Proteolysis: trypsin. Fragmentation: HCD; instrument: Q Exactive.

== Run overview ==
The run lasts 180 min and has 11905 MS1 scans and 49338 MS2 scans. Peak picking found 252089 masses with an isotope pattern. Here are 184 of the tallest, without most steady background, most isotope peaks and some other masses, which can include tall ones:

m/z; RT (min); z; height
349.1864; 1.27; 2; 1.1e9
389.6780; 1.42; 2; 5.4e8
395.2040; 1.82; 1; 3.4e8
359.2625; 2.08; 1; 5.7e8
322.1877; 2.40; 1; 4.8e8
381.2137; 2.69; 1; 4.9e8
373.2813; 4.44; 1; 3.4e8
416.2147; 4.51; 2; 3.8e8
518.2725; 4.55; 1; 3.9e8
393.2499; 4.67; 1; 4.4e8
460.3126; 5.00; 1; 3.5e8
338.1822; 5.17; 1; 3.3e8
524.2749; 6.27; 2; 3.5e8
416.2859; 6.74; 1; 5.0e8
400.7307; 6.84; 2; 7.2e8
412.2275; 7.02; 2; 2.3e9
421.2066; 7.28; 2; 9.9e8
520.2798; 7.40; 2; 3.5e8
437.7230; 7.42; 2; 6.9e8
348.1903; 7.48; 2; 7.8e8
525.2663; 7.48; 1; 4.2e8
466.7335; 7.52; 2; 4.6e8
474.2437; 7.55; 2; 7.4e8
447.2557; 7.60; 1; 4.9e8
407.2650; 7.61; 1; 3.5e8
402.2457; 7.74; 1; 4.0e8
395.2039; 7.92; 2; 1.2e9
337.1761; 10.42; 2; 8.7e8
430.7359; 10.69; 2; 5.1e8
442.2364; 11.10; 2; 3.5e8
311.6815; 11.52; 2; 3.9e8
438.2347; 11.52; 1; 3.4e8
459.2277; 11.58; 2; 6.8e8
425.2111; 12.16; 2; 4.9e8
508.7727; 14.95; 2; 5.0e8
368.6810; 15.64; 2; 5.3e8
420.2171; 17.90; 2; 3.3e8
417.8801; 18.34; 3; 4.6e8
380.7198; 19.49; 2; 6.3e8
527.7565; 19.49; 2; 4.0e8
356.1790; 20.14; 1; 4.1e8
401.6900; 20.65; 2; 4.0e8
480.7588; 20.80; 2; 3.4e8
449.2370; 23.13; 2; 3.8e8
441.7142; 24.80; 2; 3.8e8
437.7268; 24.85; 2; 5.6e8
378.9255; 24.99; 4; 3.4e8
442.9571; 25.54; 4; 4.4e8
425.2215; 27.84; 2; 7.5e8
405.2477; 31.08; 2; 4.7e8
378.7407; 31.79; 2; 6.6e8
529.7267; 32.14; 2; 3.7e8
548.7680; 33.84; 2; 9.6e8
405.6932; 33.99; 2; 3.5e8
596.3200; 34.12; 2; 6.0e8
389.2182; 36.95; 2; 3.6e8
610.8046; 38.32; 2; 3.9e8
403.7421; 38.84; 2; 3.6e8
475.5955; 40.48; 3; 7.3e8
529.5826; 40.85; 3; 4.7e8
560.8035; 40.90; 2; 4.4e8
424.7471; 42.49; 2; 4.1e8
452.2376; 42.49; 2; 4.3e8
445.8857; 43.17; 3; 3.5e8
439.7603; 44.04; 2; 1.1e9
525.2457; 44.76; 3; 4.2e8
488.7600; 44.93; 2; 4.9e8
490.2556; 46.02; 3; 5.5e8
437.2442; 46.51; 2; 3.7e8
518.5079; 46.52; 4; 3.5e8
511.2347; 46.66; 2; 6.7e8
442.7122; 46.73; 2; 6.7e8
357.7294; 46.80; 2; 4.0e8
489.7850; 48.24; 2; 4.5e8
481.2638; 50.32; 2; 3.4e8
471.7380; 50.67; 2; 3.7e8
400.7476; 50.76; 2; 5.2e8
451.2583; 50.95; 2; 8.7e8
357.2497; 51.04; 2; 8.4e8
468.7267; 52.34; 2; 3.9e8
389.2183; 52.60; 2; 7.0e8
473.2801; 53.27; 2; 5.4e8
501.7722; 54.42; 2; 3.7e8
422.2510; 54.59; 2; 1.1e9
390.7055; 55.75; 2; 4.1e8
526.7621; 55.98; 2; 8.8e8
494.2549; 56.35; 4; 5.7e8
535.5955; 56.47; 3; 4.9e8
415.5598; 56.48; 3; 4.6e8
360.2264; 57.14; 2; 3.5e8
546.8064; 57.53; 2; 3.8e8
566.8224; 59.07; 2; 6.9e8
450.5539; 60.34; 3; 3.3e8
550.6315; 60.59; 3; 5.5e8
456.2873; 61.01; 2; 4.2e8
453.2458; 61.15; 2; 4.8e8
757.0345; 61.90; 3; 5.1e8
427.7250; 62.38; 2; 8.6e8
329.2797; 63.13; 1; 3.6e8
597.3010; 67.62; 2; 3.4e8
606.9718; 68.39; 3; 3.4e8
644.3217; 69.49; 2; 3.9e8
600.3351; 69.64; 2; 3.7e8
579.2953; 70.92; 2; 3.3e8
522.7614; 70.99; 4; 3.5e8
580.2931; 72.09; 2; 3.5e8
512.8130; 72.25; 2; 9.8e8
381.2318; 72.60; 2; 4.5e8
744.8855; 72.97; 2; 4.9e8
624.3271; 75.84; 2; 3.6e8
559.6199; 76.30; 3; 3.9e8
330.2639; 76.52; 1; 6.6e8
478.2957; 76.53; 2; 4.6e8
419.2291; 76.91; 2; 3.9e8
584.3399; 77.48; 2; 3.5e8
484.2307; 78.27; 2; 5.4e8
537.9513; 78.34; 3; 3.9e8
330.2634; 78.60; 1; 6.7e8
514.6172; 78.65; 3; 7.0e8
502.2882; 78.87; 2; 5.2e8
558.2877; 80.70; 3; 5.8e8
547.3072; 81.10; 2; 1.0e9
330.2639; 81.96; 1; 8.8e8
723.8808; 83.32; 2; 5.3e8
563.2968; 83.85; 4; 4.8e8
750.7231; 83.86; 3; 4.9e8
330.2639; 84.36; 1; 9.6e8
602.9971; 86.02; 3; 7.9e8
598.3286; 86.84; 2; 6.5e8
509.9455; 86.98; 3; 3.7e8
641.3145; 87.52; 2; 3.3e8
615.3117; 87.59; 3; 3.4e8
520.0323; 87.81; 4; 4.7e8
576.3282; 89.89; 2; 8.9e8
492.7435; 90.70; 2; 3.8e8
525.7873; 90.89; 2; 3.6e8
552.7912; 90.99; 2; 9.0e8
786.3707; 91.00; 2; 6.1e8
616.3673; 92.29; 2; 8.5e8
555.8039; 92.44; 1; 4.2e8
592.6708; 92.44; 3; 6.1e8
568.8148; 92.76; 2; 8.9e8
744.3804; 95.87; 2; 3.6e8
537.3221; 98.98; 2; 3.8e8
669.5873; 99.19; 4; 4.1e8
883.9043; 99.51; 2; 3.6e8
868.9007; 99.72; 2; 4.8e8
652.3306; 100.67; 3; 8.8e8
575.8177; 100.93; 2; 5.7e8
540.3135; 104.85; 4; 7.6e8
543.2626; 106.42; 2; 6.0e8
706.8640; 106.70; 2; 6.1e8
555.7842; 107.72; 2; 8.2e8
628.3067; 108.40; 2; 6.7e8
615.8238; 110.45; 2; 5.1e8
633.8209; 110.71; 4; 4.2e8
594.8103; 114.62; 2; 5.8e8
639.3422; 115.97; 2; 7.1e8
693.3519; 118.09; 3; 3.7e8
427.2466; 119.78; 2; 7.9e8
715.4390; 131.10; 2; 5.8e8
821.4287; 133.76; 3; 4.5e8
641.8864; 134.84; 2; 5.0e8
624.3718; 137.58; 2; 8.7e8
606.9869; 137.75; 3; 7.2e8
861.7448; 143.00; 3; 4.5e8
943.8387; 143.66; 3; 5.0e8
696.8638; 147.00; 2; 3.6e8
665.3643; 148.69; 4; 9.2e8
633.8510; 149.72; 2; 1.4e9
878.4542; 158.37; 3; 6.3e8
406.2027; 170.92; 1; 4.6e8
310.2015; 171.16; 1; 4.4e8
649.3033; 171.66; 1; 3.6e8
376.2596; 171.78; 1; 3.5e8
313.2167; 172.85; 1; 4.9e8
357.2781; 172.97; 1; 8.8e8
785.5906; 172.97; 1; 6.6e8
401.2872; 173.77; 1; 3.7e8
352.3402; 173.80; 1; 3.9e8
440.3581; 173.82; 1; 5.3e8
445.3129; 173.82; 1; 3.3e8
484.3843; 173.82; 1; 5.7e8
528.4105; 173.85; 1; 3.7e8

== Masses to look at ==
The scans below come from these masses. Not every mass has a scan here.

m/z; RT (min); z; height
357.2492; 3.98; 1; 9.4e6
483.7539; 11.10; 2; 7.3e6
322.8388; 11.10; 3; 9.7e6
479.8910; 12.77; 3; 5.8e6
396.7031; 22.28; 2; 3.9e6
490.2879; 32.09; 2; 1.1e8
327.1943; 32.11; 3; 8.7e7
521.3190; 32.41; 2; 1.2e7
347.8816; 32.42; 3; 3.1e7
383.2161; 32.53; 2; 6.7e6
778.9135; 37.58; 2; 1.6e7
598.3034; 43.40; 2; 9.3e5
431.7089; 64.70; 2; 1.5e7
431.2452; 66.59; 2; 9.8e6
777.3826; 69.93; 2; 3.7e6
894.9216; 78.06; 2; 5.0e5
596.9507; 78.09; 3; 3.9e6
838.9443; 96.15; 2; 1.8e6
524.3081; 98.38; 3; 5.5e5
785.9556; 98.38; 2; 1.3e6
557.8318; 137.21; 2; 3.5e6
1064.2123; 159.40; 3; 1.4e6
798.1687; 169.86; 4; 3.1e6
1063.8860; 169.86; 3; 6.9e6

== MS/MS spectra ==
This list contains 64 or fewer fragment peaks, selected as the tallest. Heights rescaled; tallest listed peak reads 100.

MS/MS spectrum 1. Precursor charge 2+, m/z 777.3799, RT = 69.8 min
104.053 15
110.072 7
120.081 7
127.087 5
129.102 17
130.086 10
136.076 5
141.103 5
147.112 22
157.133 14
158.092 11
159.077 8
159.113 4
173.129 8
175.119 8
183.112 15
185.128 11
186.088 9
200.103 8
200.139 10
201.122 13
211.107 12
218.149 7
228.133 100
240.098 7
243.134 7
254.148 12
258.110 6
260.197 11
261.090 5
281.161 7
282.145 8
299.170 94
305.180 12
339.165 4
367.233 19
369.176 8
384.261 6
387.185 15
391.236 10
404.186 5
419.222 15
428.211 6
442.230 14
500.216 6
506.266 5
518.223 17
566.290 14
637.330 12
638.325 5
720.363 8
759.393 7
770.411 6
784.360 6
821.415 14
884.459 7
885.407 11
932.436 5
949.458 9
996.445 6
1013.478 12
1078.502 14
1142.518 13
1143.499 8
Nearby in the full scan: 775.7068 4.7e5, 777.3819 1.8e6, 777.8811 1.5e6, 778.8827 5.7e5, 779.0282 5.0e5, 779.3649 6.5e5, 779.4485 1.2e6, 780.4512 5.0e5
Peak labels: y1 +K 147.112; y2 +A 218.149; y3 +S 305.180; y4 +N 419.222; y5 +F 566.290; y6 +A 637.330; y7 +M[+15.9949] 784.360; y8 +T 885.407; y9 +Q 1013.478; y10 +E 1142.518; b2 +LN 228.133; b3 +A 299.170; b7 770.411; y1-H2O 129.102; y1-NH3 130.086; y2-NH3 201.122; y7-CH4SO 720.363; y8-CH4SO 821.415; y9-NH3 996.445; b2-NH3 211.107; b3-H2O 281.161; b3-NH3 282.145; a2 200.139; int(AL-CO) 157.133; int(NA-CO) 158.092; int(SA) 159.077; int(AL) 185.128; int(NA) 186.088; int(EQ-H2O) 240.098; int(LE) 243.134; int(EQ) 258.110; int(NALE) 428.211; int(ALEQ) 442.230; immonium M 104.053; immonium F 120.081
Peptide: LNALEQTM[+15.9949]AFNSAK
Estimated confidence: 99%

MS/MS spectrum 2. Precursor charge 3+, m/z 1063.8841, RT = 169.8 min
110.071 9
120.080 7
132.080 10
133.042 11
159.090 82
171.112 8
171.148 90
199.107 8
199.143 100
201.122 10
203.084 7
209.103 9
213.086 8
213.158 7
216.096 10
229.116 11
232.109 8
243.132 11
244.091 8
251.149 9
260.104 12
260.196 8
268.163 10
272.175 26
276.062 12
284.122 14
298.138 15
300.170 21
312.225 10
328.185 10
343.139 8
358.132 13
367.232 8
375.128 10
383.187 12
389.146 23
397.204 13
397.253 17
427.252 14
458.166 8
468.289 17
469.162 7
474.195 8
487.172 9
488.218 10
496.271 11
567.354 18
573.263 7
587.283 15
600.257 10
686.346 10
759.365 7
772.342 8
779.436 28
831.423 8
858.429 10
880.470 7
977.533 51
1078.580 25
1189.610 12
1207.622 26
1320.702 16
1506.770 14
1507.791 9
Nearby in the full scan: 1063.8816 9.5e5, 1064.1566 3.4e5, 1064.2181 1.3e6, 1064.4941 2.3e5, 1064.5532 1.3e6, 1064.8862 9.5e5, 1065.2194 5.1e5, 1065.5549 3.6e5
Peak labels: y2 +IK 260.196; y3 +H 397.253; y4 +A 468.289; y5 +V 567.354; y7 +PD 779.436; y9 +PT 977.533; y10 +T 1078.580; y11 +E 1207.622; y12 +I 1320.702; y13 +W 1506.770; b2 +VV 199.143; b3 +L 312.225; b4 +D 427.252; b5 +C[+57.0215] 587.283; b6 +V 686.346; b8 +TA 858.429; y11-H2O 1189.610; a2 171.148; int(VA) 171.112; int(TP) 199.107; int(VT) 201.122; int(AH) 209.103; int(PD) 213.086; int(VL) 213.158; int(EN-CO) 216.096; int(LD) 229.116; int(C[+57.0215]V-CO) 232.109; int(LE) 243.132; int(EN) 244.091; int(HI) 251.149; int(C[+57.0215]V) 260.104; int(LW-CO) 272.175; int(DC[+57.0215]) 276.062; int(LW) 300.170; int(VLD) 328.185; int(NGAD) 358.132; int(DC[+57.0215]V) 375.128; int(PDVA) 383.187; int(LDC[+57.0215]) 389.146; int(TPTP) 397.204; immonium H 110.071; immonium C(cam) 133.042; immonium W 159.090
Peptide: VVLDC[+57.0215]VTALENGADLLWIETPTPDVAHIK
Estimated confidence: 99%

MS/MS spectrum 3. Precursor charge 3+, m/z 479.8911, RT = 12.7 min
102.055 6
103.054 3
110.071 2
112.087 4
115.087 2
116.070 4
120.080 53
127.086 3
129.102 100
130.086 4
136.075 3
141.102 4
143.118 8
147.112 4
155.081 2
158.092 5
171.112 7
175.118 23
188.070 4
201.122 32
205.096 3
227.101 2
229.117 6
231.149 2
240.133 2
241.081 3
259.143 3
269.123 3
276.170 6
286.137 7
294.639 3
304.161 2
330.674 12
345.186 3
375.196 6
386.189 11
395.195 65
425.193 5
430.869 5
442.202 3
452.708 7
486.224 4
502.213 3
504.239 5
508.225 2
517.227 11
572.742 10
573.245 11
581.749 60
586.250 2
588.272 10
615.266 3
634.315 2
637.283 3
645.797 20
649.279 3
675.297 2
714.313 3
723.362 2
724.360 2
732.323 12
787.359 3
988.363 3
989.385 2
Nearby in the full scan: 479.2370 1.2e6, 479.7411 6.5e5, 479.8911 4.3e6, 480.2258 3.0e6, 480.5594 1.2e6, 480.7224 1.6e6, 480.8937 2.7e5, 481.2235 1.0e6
Peak labels: none made
Peptide: no reliable match

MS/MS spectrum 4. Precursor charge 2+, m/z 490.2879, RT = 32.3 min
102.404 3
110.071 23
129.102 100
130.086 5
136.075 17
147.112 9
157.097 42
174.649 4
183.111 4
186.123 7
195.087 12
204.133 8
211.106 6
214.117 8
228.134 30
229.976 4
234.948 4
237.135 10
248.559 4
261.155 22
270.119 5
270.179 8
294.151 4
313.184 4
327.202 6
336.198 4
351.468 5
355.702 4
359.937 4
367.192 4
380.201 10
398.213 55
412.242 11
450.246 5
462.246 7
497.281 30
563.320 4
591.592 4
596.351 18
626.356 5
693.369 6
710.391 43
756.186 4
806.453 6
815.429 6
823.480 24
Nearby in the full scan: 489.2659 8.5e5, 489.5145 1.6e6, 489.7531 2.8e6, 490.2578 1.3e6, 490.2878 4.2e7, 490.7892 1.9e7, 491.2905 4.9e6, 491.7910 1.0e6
Peak labels: y1 +K 147.112; y2 +G 204.133; y3 +G 261.155; y4 +H 398.213; y5 +V 497.281; y6 +V 596.351; y7 +N 710.391; y7++ 355.702; y8 +L 823.480; y8++ 412.242; b2 +GV 157.097; b3 +L 270.179; y1-NH3 130.086; y2-H2O 186.123; y4-H2O 380.201; y7-NH3 693.369; y8-NH3 806.453; b4-NH3 367.192; a2 129.102; int(HG) 195.087; int(NV) 214.117; int(LN) 228.134; int(VH) 237.135; int(NVV) 313.184; int(VLN) 327.202; int(NVVH) 450.246; immonium H 110.071
Peptide: GVLNVVHGGK
Estimated confidence: 99%

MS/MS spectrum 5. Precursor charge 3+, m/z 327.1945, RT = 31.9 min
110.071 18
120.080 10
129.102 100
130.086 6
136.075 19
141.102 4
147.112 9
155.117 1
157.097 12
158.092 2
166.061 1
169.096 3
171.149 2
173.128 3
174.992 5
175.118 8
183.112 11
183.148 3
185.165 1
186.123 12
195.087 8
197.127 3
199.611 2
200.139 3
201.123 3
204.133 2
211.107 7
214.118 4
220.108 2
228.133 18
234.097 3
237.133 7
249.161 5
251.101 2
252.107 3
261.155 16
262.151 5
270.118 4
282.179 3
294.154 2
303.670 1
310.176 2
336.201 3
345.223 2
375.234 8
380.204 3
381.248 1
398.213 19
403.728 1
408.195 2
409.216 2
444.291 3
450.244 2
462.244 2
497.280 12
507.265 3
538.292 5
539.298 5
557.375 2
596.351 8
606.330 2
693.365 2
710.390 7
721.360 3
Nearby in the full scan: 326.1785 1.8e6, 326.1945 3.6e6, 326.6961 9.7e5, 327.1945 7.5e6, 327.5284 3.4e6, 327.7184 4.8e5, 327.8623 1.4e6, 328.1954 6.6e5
The same neutral mass as scan 4, in a different charge state and at about the same time. Recurring here: scan 4's b2, y1, y2, y3, y4, y5, y6 and y7.
Peak labels: y1 +K 147.112; y2 +G 204.133; y3 +G 261.155; y4 +H 398.213; y4++ 199.611; y5 +V 497.280; y6 +V 596.351; y7 +N 710.390; b2 +GV 157.097; y1-NH3 130.086; y2-H2O 186.123; y4-H2O 380.204; y7-NH3 693.365; y8-NH3++ 403.728; a2 129.102; int(HG) 195.087; int(LN-CO) 200.139; int(NV) 214.118; int(LN) 228.133; int(VH) 237.133; int(HGG) 252.107; int(VHG) 294.154; int(VVH) 336.201; int(NVVH) 450.244; immonium H 110.071
Peptide: GVLNVVHGGK
Estimated confidence: 99%

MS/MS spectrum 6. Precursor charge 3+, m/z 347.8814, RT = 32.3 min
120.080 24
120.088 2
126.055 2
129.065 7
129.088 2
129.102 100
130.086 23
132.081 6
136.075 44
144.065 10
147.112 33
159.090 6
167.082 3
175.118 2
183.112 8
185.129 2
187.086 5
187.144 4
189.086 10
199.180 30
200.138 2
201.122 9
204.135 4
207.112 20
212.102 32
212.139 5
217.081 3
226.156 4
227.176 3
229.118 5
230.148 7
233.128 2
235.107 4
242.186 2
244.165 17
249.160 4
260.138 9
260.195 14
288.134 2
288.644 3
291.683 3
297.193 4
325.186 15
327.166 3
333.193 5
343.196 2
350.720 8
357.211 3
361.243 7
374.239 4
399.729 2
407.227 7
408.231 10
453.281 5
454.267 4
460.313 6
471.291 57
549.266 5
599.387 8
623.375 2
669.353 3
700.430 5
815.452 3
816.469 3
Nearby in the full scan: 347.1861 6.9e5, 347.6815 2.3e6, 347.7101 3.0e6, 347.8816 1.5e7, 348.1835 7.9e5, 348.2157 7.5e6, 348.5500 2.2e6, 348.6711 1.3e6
Peak labels: y1 +K 147.112; y2 +I 260.195; y3 +N 374.239; y4 +P 471.291; y5 +K 599.387; y6 +T 700.430; y6++ 350.720; y7 +D 815.452; y7++ 408.231; b2 +LL 227.176; y1-H2O 129.102; y1-NH3 130.086; y2-H2O 242.186; y3-NH3 357.211; y4-H2O 453.281; y4-NH3 454.267; y5-NH3++ 291.683; a2 199.180; int(PNI) 325.186
Peptide: LLDTKPNIK
Estimated confidence: 99%

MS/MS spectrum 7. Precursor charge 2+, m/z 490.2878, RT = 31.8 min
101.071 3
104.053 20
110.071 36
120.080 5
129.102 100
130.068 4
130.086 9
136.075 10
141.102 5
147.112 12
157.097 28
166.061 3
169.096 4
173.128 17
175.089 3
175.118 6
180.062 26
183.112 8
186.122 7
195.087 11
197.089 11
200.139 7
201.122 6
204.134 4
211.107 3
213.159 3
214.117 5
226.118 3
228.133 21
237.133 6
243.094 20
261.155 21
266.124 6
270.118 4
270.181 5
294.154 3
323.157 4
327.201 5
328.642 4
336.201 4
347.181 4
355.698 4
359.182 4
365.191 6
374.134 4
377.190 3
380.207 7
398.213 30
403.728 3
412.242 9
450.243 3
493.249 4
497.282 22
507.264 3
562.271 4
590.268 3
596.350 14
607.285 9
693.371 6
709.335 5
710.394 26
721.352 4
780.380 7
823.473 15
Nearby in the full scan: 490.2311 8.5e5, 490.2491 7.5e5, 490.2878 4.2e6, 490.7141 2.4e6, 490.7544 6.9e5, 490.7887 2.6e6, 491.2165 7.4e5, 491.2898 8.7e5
Same precursor as scan 4. Recurring here: scan 4's y3, y4, y5, y6, y7, y7++, y8 and y8++.
Peak labels: y1 +K 147.112; y2 +G 204.134; y3 +G 261.155; y4 +H 398.213; y5 +V 497.282; y6 +V 596.350; y7 +N 710.394; y7++ 355.698; y8 +L 823.473; y8++ 412.242; b2 +GV 157.097; b3 +L 270.181; y1-NH3 130.086; y2-H2O 186.122; y7-NH3 693.371; y8-NH3++ 403.728; b8-NH3++ 380.207; a2 129.102; int(HG) 195.087; int(LN-CO) 200.139; int(VL) 213.159; int(NV) 214.117; int(LN) 228.133; int(VH) 237.133; int(VHG) 294.154; int(VLN) 327.201; int(VVH) 336.201; int(NVVH) 450.243; immonium H 110.071
Peptide: GVLNVVHGGK
Estimated confidence: 99%

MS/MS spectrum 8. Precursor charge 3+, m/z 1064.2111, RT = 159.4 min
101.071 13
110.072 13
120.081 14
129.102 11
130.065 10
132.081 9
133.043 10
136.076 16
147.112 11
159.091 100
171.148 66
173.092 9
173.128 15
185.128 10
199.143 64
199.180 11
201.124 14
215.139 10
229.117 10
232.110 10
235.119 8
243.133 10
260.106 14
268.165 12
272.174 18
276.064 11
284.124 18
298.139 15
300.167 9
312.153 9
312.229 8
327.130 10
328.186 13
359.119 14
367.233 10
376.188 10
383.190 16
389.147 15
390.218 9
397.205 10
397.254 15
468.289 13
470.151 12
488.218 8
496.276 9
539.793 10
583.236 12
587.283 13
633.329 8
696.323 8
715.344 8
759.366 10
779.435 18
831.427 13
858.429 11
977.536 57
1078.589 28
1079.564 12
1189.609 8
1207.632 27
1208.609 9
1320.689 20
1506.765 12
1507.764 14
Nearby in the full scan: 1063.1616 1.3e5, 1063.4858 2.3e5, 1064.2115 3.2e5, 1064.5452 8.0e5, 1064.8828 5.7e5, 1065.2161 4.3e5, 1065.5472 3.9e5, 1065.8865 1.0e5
Relative to scan 2, the neutral mass is about 0.98 Da heavier. Shared peaks include that scan's b5, b8, y3, y4, y7, y9, y10 and y11.
Peak labels: y1 +K 147.112; y3 +HI 397.254; y4 +A 468.289; y7 +PDV 779.435; y7++ 390.218; y9 +PT 977.536; y10 +T 1078.589; y10++ 539.793; y11 +E 1207.632; b2 +VV 199.143; b3 +L 312.229; b5 +DC[+57.0215] 587.283; b8 +VTA 858.429; y1-H2O 129.102; y11-H2O 1189.609; a2 171.148; int(TA) 173.092; int(VT-CO) 173.128; int(AL) 185.128; int(VT) 201.124; int(LE-CO) 215.139; int(LD) 229.117; int(C[+57.0215]V-CO) 232.110; int(LE) 243.133; int(C[+57.0215]V) 260.106; int(LW-CO) 272.174; int(DC[+57.0215]) 276.064; int(LW) 300.167; int(PDV) 312.153; int(VLD) 328.186; int(N[+0.9840]GAD) 359.119; int(PDVA) 383.190; int(LDC[+57.0215]) 389.147; int(TPTP) 397.205; int(VLDC[+57.0215]) 488.218; int(PDVAHI) 633.329; immonium H 110.072; immonium C(cam) 133.043; immonium W 159.091
Peptide: VVLDC[+57.0215]VTALEN[+0.9840]GADLLWIETPTPDVAHIK
Estimated confidence: 85%
Runners-up: VVLDC[+57.0215]VTALENGADLLWIETPTPDVAHIK picked at isotope +1 5%
Deamidation and a 13C precursor both add about 1 Da.

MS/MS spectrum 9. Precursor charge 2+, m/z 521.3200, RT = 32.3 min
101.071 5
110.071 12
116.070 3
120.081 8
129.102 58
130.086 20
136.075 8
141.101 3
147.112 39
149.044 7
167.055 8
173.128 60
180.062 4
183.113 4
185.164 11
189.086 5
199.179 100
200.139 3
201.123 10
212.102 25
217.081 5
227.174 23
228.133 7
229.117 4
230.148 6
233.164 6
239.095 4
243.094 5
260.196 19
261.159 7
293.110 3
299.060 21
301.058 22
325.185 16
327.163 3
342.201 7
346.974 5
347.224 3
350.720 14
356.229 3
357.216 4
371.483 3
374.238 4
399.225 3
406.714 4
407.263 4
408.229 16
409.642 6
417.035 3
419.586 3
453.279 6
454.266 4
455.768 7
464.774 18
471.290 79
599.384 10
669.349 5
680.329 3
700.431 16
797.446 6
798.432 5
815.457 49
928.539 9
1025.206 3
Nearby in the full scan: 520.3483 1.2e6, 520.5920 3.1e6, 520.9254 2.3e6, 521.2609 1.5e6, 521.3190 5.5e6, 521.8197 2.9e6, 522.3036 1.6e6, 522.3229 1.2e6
Same neutral mass as scan 6, in a different charge state and at about the same time. Recurring here: that scan's y2, y3, y4, y5, y6, y6++, y7 and y7++.
Peak labels: y1 +K 147.112; y2 +I 260.196; y3 +N 374.238; y4 +P 471.290; y5 +K 599.384; y6 +T 700.431; y6++ 350.720; y7 +D 815.457; y7++ 408.229; y8 +L 928.539; y8++ 464.774; b2 +LL 227.174; b3 +D 342.201; y1-H2O 129.102; y1-NH3 130.086; y3-H2O 356.229; y3-NH3 357.216; y4-H2O 453.279; y4-NH3 454.266; y7-H2O 797.446; y7-NH3 798.432; y7-H2O++ 399.225; y8-H2O++ 455.768; a2 199.179; int(DT-CO) 189.086; int(NI-CO) 200.139; int(LD-CO) 201.123; int(PN) 212.102; int(DT) 217.081; int(NI) 228.133; int(LD) 229.117; int(TK) 230.148; int(PNI) 325.185
Peptide: LLDTKPNIK
Estimated confidence: 99%

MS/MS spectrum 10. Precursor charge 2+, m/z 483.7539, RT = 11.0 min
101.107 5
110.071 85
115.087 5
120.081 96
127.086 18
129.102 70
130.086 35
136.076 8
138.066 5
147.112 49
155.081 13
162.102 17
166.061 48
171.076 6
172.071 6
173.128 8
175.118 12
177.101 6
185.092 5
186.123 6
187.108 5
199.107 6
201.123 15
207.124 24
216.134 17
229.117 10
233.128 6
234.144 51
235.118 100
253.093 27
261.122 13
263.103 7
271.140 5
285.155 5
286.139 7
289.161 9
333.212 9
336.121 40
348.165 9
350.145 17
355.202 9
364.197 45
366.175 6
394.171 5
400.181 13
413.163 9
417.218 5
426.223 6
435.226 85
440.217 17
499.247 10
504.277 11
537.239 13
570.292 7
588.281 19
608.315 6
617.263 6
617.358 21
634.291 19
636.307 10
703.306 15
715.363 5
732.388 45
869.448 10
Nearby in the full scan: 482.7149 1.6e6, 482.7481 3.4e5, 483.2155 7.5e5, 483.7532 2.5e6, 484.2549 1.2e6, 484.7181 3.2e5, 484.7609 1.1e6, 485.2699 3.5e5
Peak labels: y1 +K 147.112; y2 +S 234.144; y3 +V 333.212; y5 +GN 504.277; y6 +L 617.358; y7 +D 732.388; y8 +H 869.448; y8++ 435.226; b2 +PH 235.118; b3 +D 350.145; b6 +LGN 634.291; y1-H2O 129.102; y1-NH3 130.086; y2-H2O 216.134; y8-H2O++ 426.223; b6-NH3 617.263; a2 207.124; int(GN) 172.071; int(VS) 187.108; int(DL-CO) 201.123; int(DL) 229.117; int(HD) 253.093; int(GNV) 271.140; int(LGN) 285.155; int(DLG) 286.139; int(HDL) 366.175; int(DLGN) 400.181; immonium K 101.107; immonium H 110.071
Peptide: PHDLGNVSK
Estimated confidence: 99%

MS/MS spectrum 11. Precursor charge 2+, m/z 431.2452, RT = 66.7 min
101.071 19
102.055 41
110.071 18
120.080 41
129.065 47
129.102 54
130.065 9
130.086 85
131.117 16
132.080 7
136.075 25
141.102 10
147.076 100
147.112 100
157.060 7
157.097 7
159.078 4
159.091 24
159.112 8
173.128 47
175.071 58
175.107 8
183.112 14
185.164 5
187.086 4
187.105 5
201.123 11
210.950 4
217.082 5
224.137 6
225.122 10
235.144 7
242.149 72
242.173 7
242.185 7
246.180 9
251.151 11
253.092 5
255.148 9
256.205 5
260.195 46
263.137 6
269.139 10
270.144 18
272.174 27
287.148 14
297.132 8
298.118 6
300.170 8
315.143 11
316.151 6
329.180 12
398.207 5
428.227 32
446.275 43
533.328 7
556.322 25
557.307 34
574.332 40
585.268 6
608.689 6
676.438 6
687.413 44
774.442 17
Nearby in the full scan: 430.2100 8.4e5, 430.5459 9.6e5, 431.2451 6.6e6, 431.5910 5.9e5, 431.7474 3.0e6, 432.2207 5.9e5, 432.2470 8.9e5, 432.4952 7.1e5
Peak labels: y1 +K 147.112; y2 +L 260.195; y3 +W 446.275; y4 +Q 574.332; y5 +L 687.413; y6 +S 774.442; b2 +SS 175.071; y1-H2O 129.102; y1-NH3 130.086; y2-H2O 242.185; y4-H2O 556.322; y4-NH3 557.307; b2-H2O 157.060; b3-H2O 270.144; b5-NH3 585.268; a2 147.076; int(SL-CO) 173.128; int(SL-H2O) 183.112; int(SL) 201.123; int(LQ) 242.149; int(WL-CO) 272.174; int(QW-CO) 287.148; int(WL) 300.170; int(QW) 315.143; int(SLQ) 329.180; int(LQW) 428.227; immonium Q 101.071; immonium W 159.091
Peptide: SSLQWLK
Estimated confidence: 99%

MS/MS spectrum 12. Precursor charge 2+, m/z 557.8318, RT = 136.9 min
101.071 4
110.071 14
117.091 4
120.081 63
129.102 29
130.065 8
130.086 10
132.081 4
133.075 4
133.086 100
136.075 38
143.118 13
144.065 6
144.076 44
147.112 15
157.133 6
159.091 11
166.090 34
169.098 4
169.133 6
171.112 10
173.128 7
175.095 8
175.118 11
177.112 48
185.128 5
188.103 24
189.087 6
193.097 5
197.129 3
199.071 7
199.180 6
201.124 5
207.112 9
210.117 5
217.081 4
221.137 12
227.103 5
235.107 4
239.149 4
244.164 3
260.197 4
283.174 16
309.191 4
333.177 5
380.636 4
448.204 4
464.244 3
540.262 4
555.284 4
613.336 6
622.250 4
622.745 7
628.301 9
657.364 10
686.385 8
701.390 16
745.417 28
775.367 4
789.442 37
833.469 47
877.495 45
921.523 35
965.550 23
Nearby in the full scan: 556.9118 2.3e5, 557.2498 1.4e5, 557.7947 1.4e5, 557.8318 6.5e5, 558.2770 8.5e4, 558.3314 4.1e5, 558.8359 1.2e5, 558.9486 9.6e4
Peak labels: none made
Peptide: no peptide assigned

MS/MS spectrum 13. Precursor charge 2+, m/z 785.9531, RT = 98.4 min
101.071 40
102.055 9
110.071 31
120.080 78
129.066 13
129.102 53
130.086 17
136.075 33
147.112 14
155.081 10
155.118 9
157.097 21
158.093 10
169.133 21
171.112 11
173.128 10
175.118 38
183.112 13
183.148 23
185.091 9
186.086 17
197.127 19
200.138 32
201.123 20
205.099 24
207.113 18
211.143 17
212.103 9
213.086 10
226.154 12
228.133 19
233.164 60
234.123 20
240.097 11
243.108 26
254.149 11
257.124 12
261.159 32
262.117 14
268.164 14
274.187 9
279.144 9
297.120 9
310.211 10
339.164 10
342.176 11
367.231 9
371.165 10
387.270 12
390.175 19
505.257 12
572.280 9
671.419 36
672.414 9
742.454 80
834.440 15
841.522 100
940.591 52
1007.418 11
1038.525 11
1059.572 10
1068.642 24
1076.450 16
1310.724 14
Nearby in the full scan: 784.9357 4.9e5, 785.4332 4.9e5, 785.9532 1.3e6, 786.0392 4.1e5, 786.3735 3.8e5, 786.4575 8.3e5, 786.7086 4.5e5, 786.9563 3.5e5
Peak labels: y1 +R 175.118; y2 +V 274.187; y3 +I 387.270; y6 +GNI 671.419; y7 +A 742.454; y8 +V 841.522; y9 +V 940.591; y10 +Q 1068.642; b2 +IF 261.159; y1-NH3 158.093; a2 233.164; int(VAG) 228.133; int(GGQ) 243.108; int(FGG) 262.117; int(VAGN) 342.176; int(GGQQ) 371.165; int(FGGQ) 390.175; immonium Q 101.071; immonium F 120.080
Peptide: IFGGQQVVAGNIIVR
Estimated confidence: 99%

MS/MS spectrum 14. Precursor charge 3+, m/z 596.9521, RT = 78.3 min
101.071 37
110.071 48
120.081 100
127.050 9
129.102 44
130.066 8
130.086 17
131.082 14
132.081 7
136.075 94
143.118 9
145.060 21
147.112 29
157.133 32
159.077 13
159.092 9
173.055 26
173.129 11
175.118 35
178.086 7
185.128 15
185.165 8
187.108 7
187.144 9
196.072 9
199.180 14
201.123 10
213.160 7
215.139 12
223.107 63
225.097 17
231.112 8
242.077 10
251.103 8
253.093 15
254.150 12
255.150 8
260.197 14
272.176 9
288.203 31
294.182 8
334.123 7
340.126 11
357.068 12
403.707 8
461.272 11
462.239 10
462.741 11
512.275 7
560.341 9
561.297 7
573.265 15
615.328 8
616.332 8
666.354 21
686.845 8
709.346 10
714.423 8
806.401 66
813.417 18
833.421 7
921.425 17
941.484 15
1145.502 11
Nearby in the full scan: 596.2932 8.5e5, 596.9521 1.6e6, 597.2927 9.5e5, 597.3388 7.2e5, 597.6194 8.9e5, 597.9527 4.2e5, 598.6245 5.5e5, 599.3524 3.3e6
Peak labels: y1 +R 175.118; y2 +I 288.203; y5 +YEE 709.346; y6 +P 806.401; y6++ 403.707; y7 +D 921.425; y9 +SH 1145.502; y9++ 573.265; b2 +DG 173.055; b3-H2O 242.077; a2 145.060; int(SHD) 340.126; immonium H 110.071; immonium Y 136.075
Peptide: DGSGTLISHDPYEEIR
Estimated confidence: 90%

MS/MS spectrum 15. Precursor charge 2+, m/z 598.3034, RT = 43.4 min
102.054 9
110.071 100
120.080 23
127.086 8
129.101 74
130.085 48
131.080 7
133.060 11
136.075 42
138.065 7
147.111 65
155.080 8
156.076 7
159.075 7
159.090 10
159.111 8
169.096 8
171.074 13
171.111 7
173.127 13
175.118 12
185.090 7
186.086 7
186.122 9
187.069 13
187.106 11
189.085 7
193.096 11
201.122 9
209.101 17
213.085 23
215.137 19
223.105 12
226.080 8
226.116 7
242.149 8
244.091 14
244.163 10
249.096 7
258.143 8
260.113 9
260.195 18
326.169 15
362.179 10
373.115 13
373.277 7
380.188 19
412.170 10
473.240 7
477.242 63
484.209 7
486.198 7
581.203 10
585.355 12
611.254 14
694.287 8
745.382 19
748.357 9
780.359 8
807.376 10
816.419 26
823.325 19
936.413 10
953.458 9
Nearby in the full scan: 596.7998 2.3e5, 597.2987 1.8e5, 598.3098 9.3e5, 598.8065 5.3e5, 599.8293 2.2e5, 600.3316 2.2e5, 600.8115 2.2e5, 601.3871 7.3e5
Peak labels: y1 +K 147.111; y2 +L 260.195; y3 +I 373.277; y5 +PD 585.355; y6 +C[+57.0215] 745.382; y7 +A 816.419; y8++ +H 477.242; b3 +LEH 380.188; b5 +AC[+57.0215] 611.254; b7 +PD 823.325; b7++ 412.170; b8 +I 936.413; y1-H2O 129.101; y1-NH3 130.085; b3-H2O 362.179; a2 215.137; int(PD-CO) 185.090; int(HA) 209.101; int(PD) 213.085; int(PDI) 326.169; int(C[+57.0215]PD) 373.115; int(C[+57.0215]PDI) 486.198; immonium E 102.054; immonium H 110.071
Peptide: LEHAC[+57.0215]PDILK
Estimated confidence: 90%

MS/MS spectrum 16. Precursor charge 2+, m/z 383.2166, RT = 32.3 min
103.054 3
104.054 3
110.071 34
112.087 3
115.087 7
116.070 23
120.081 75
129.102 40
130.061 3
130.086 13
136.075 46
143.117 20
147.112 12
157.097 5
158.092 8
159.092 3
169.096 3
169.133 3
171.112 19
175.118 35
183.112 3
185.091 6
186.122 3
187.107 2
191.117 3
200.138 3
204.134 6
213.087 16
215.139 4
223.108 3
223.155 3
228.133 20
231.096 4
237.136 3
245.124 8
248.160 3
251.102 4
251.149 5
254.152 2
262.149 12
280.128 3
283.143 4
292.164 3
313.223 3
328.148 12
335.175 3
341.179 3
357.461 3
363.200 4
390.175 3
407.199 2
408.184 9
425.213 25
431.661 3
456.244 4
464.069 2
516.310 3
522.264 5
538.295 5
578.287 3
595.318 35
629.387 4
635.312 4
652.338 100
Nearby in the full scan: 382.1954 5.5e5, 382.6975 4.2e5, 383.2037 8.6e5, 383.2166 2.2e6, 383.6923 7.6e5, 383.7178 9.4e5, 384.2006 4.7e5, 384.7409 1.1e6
Peak labels: y1 +R 175.118; y2 +S 262.149; y3 +Y 425.213; y4 +I 538.295; y5 +G 595.318; y6 +G 652.338; b2 +IG 171.112; b3 +G 228.133; y1-NH3 158.092; y2-NH3 245.124; y3-H2O 407.199; y3-NH3 408.184; y5-NH3 578.287; y6-NH3 635.312; a2 143.117; a3 200.138; int(YS-CO) 223.108; int(YS) 251.102; immonium R-NH3 112.087; immonium Y 136.075
Peptide: IGGIYSR
Estimated confidence: 99%

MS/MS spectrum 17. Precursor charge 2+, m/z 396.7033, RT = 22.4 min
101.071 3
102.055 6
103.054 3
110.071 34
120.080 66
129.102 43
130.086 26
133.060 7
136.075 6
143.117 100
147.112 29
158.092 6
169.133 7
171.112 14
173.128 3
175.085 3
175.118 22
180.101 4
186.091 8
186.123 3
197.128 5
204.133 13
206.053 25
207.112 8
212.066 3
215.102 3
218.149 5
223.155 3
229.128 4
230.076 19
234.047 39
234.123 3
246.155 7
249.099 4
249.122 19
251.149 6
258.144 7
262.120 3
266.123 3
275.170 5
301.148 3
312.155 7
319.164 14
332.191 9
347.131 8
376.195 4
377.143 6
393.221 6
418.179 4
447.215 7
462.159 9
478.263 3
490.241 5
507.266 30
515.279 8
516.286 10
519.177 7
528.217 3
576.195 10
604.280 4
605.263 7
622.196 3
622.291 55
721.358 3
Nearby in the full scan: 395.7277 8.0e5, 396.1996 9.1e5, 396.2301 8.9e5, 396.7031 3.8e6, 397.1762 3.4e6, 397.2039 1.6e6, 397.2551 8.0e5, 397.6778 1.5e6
Peak labels: y1 +R 175.118; y2 +A 246.155; y3 +F 393.221; y4 +N 507.266; y5 +D 622.291; y6 +V 721.358; b2 +AV 171.112; y1-NH3 158.092; y2-NH3 229.128; y3-NH3 376.195; y4-NH3 490.241; y5-H2O 604.280; y5-NH3 605.263; a2 143.117; a3 258.144; int(VD) 215.102; int(DN) 230.076; int(DNF) 377.143; immonium F 120.080
Peptide: AVDNFAR
Estimated confidence: 99%

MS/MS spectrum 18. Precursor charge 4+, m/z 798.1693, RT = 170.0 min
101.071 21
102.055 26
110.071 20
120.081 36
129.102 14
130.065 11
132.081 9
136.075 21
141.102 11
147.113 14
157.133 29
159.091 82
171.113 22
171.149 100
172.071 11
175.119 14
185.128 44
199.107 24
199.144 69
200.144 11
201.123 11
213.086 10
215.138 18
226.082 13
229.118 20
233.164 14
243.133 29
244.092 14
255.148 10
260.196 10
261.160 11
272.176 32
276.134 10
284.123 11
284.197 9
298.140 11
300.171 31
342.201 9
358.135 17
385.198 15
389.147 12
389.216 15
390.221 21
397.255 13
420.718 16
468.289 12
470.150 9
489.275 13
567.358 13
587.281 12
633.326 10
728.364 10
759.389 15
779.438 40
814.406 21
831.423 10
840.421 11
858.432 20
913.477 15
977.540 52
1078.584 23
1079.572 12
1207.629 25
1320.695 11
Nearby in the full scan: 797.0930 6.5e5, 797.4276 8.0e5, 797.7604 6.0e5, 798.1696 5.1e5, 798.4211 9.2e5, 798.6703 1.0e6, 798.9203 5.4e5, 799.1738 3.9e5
The same neutral mass as scan 2, in a different charge state and at about the same time. The peaks in common include that scan's y3, y4, y5, y7, y9, y10, y11 and y12.
Peak labels: y1 +K 147.113; y2 +I 260.196; y3 +H 397.255; y4 +A 468.289; y5 +V 567.358; y7 +PD 779.438; y7++ 390.221; y9 +PT 977.540; y9++ 489.275; y10 +T 1078.584; y11 +E 1207.629; y12 +I 1320.695; b2 +VV 199.144; b5 +LDC[+57.0215] 587.281; b8 +VTA 858.432; y1-H2O 129.102; b8-H2O 840.421; a2 171.149; int(AL-CO) 157.133; int(VA) 171.113; int(NG) 172.071; int(AL) 185.128; int(TP) 199.107; int(VT) 201.123; int(PD) 213.086; int(LE-CO) 215.138; int(EN-H2O) 226.082; int(LD) 229.118; int(LE) 243.133; int(EN) 244.092; int(LW-CO) 272.176; int(LW) 300.171; int(DLL) 342.201; int(NGAD) 358.135; int(LDC[+57.0215]) 389.147; immonium E 102.055; immonium H 110.071; immonium W 159.091
Peptide: VVLDC[+57.0215]VTALENGADLLWIETPTPDVAHIK
Estimated confidence: 90%

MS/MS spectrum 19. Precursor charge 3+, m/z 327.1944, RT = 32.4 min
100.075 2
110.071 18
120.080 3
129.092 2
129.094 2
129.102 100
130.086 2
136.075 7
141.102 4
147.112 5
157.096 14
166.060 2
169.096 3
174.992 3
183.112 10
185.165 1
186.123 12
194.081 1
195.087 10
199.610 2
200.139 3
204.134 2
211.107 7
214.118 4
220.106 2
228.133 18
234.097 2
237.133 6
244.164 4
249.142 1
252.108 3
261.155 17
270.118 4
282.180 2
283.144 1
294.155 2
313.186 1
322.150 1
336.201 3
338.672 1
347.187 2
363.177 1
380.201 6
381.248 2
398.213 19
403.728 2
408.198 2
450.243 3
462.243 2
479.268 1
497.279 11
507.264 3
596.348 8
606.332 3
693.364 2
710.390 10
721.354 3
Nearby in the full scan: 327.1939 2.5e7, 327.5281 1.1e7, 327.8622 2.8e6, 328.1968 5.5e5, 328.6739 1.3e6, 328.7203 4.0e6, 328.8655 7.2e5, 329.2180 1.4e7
The same neutral mass as scan 4, at another charge and at about the same time. The peaks in common include that scan's b2, y1, y2, y3, y4, y5, y6 and y7.
Peak labels: y1 +K 147.112; y2 +G 204.134; y3 +G 261.155; y4 +H 398.213; y4++ 199.610; y5 +V 497.279; y5++ 249.142; y6 +V 596.348; y7 +N 710.390; b2 +GV 157.096; y1-NH3 130.086; y2-H2O 186.123; y4-H2O 380.201; y7-NH3 693.364; y7-NH3++ 347.187; y8-NH3++ 403.728; a2 129.102; int(HG) 195.087; int(LN-CO) 200.139; int(NV) 214.118; int(LN) 228.133; int(VH) 237.133; int(HGG) 252.108; int(VHG) 294.155; int(NVV) 313.186; int(VVH) 336.201; int(NVVH) 450.243; immonium H 110.071
Peptide: GVLNVVHGGK
Estimated confidence: 99%

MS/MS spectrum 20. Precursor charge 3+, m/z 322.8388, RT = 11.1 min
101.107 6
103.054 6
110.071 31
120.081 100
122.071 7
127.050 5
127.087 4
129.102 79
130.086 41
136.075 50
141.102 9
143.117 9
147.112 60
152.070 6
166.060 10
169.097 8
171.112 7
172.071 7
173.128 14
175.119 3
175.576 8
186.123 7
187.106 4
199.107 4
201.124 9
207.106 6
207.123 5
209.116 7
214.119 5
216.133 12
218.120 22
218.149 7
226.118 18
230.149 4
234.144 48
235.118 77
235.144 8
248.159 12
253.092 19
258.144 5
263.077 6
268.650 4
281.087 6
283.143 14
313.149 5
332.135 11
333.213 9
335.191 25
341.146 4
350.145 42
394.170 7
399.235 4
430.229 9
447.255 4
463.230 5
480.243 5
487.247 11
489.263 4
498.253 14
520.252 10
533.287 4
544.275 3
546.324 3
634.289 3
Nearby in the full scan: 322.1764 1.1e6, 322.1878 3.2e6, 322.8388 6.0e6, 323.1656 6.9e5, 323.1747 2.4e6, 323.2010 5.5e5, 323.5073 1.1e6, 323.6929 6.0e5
Same neutral mass as scan 10, in a different charge state and at about the same time. Shared peaks include scan 10's b2, b3, b6, y1, y2 and y3.
Peak labels: y1 +K 147.112; y2 +S 234.144; y3 +V 333.213; y4 +N 447.255; b2 +PH 235.118; b3 +D 350.145; b3++ 175.576; b4 +L 463.230; b5 +G 520.252; b6 +N 634.289; y1-H2O 129.102; y1-NH3 130.086; y2-H2O 216.133; y4-NH3 430.229; y5-NH3 487.247; b3-H2O 332.135; a2 207.123; int(LG-CO) 143.117; int(VS-H2O) 169.097; int(LG) 171.112; int(GN) 172.071; int(NV-CO) 186.123; int(VS) 187.106; int(NV) 214.119; int(HD) 253.092; immonium K 101.107; immonium H 110.071
Peptide: PHDLGNVSK
Estimated confidence: 99%

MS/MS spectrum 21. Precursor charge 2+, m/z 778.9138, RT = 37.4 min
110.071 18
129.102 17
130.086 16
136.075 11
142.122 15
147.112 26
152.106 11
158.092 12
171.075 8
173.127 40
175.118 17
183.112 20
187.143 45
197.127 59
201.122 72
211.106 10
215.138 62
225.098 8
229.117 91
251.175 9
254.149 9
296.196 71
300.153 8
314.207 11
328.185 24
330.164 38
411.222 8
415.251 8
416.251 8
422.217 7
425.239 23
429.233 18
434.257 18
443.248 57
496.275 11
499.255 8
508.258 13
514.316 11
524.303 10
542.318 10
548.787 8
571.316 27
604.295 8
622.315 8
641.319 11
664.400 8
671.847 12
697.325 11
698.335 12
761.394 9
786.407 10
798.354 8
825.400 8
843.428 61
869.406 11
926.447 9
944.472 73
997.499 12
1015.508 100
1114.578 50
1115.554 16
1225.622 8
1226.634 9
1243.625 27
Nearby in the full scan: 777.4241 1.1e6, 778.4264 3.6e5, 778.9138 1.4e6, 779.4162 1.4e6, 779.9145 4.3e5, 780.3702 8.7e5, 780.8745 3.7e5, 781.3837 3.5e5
Peak labels: none made
Peptide: unassigned

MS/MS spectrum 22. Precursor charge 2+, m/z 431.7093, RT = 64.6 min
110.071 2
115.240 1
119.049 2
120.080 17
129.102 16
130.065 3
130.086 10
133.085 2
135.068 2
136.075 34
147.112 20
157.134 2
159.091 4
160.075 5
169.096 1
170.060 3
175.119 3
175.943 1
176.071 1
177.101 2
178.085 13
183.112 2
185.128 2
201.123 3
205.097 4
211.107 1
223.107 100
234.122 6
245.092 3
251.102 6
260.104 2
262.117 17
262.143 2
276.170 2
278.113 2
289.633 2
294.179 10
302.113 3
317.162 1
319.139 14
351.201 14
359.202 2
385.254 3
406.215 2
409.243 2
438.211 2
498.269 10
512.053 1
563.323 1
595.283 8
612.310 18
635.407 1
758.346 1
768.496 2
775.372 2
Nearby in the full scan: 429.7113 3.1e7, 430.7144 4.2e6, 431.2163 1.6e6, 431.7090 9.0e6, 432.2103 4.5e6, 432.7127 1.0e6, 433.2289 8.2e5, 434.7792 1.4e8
Peak labels: y1 +K 147.112; y2 +F 294.179; y3 +G 351.201; y4 +F 498.269; y5 +N 612.310; y6 +Y 775.372; b2 +SY 251.102; y1-H2O 129.102; y1-NH3 130.086; y2-H2O 276.170; y5-NH3 595.283; y6-NH3 758.346; a2 223.107; int(FG-CO) 177.101; int(FG) 205.097; int(NF-CO) 234.122; int(NF) 262.117; int(YN) 278.113; int(NFG) 319.139; immonium F 120.080; immonium Y 136.075
Peptide: SYNFGFK
Estimated confidence: 99%

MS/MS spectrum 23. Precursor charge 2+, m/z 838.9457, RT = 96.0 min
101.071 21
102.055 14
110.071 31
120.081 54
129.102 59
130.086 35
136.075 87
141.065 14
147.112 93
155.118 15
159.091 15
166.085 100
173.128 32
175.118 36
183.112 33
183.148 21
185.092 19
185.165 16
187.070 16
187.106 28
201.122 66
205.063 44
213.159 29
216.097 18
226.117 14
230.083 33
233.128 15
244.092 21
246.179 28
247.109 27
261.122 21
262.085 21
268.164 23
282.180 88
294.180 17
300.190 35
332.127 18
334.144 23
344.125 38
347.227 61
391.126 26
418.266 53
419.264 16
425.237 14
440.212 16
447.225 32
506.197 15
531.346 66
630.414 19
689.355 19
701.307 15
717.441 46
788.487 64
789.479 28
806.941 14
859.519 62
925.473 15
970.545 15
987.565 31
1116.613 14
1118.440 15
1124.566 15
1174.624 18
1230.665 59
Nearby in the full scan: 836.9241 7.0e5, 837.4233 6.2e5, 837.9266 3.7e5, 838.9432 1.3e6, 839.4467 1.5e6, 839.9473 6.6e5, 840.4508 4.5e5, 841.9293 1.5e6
Peak labels: y1 +K 147.112; y2 +V 246.179; y3 +T 347.227; y4 +A 418.266; y5 +L 531.346; y6 +V 630.414; y7 +S 717.441; y8 +A 788.487; y9 +A 859.519; y10 +Q 987.565; y11 +E 1116.613; y13 +GG 1230.665; y14++ +M[+15.9949] 689.355; b2 +IS 201.122; b3 +V 300.190; b4 +M[+15.9949] 447.225; y1-H2O 129.102; y1-NH3 130.086; y10-NH3 970.545; b2-H2O 183.112; b3-H2O 282.180; a2 173.128; parent-CH4SO++ 806.941; int(VL-CO) 185.165; int(GE) 187.070; int(SV) 187.106; int(M[+15.9949]G) 205.063; int(VL) 213.159; int(GGE) 244.092; int(VM[+15.9949]) 247.109; int(M[+15.9949]GG) 262.085; int(SVM[+15.9949]) 334.144; int(M[+15.9949]GGE) 391.126; immonium Q 101.071; immonium E 102.055
Peptide: ISVM[+15.9949]GGEQAASVLATVK
Estimated confidence: 99%

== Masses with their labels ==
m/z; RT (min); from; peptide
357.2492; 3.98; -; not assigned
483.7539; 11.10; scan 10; PHDLGNVSK
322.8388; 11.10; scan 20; PHDLGNVSK
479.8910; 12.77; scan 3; not assigned
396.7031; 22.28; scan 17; AVDNFAR
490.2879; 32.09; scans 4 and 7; GVLNVVHGGK
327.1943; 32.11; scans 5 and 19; GVLNVVHGGK
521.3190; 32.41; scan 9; LLDTKPNIK
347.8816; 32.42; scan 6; LLDTKPNIK
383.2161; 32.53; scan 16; IGGIYSR
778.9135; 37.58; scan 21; not assigned
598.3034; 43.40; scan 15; LEHAC[+57.0215]PDILK
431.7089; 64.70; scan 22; SYNFGFK
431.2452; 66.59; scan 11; SSLQWLK
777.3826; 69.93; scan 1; LNALEQTM[+15.9949]AFNSAK
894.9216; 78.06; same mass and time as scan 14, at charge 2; DGSGTLISHDPYEEIR
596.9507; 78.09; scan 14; DGSGTLISHDPYEEIR
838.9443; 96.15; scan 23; ISVM[+15.9949]GGEQAASVLATVK
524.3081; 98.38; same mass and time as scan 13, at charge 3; IFGGQQVVAGNIIVR
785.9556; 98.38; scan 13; IFGGQQVVAGNIIVR
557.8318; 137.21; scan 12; not assigned
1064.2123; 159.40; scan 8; VVLDC[+57.0215]VTALEN[+0.9840]GADLLWIETPTPDVAHIK
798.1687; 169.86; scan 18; VVLDC[+57.0215]VTALENGADLLWIETPTPDVAHIK
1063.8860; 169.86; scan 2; VVLDC[+57.0215]VTALENGADLLWIETPTPDVAHIK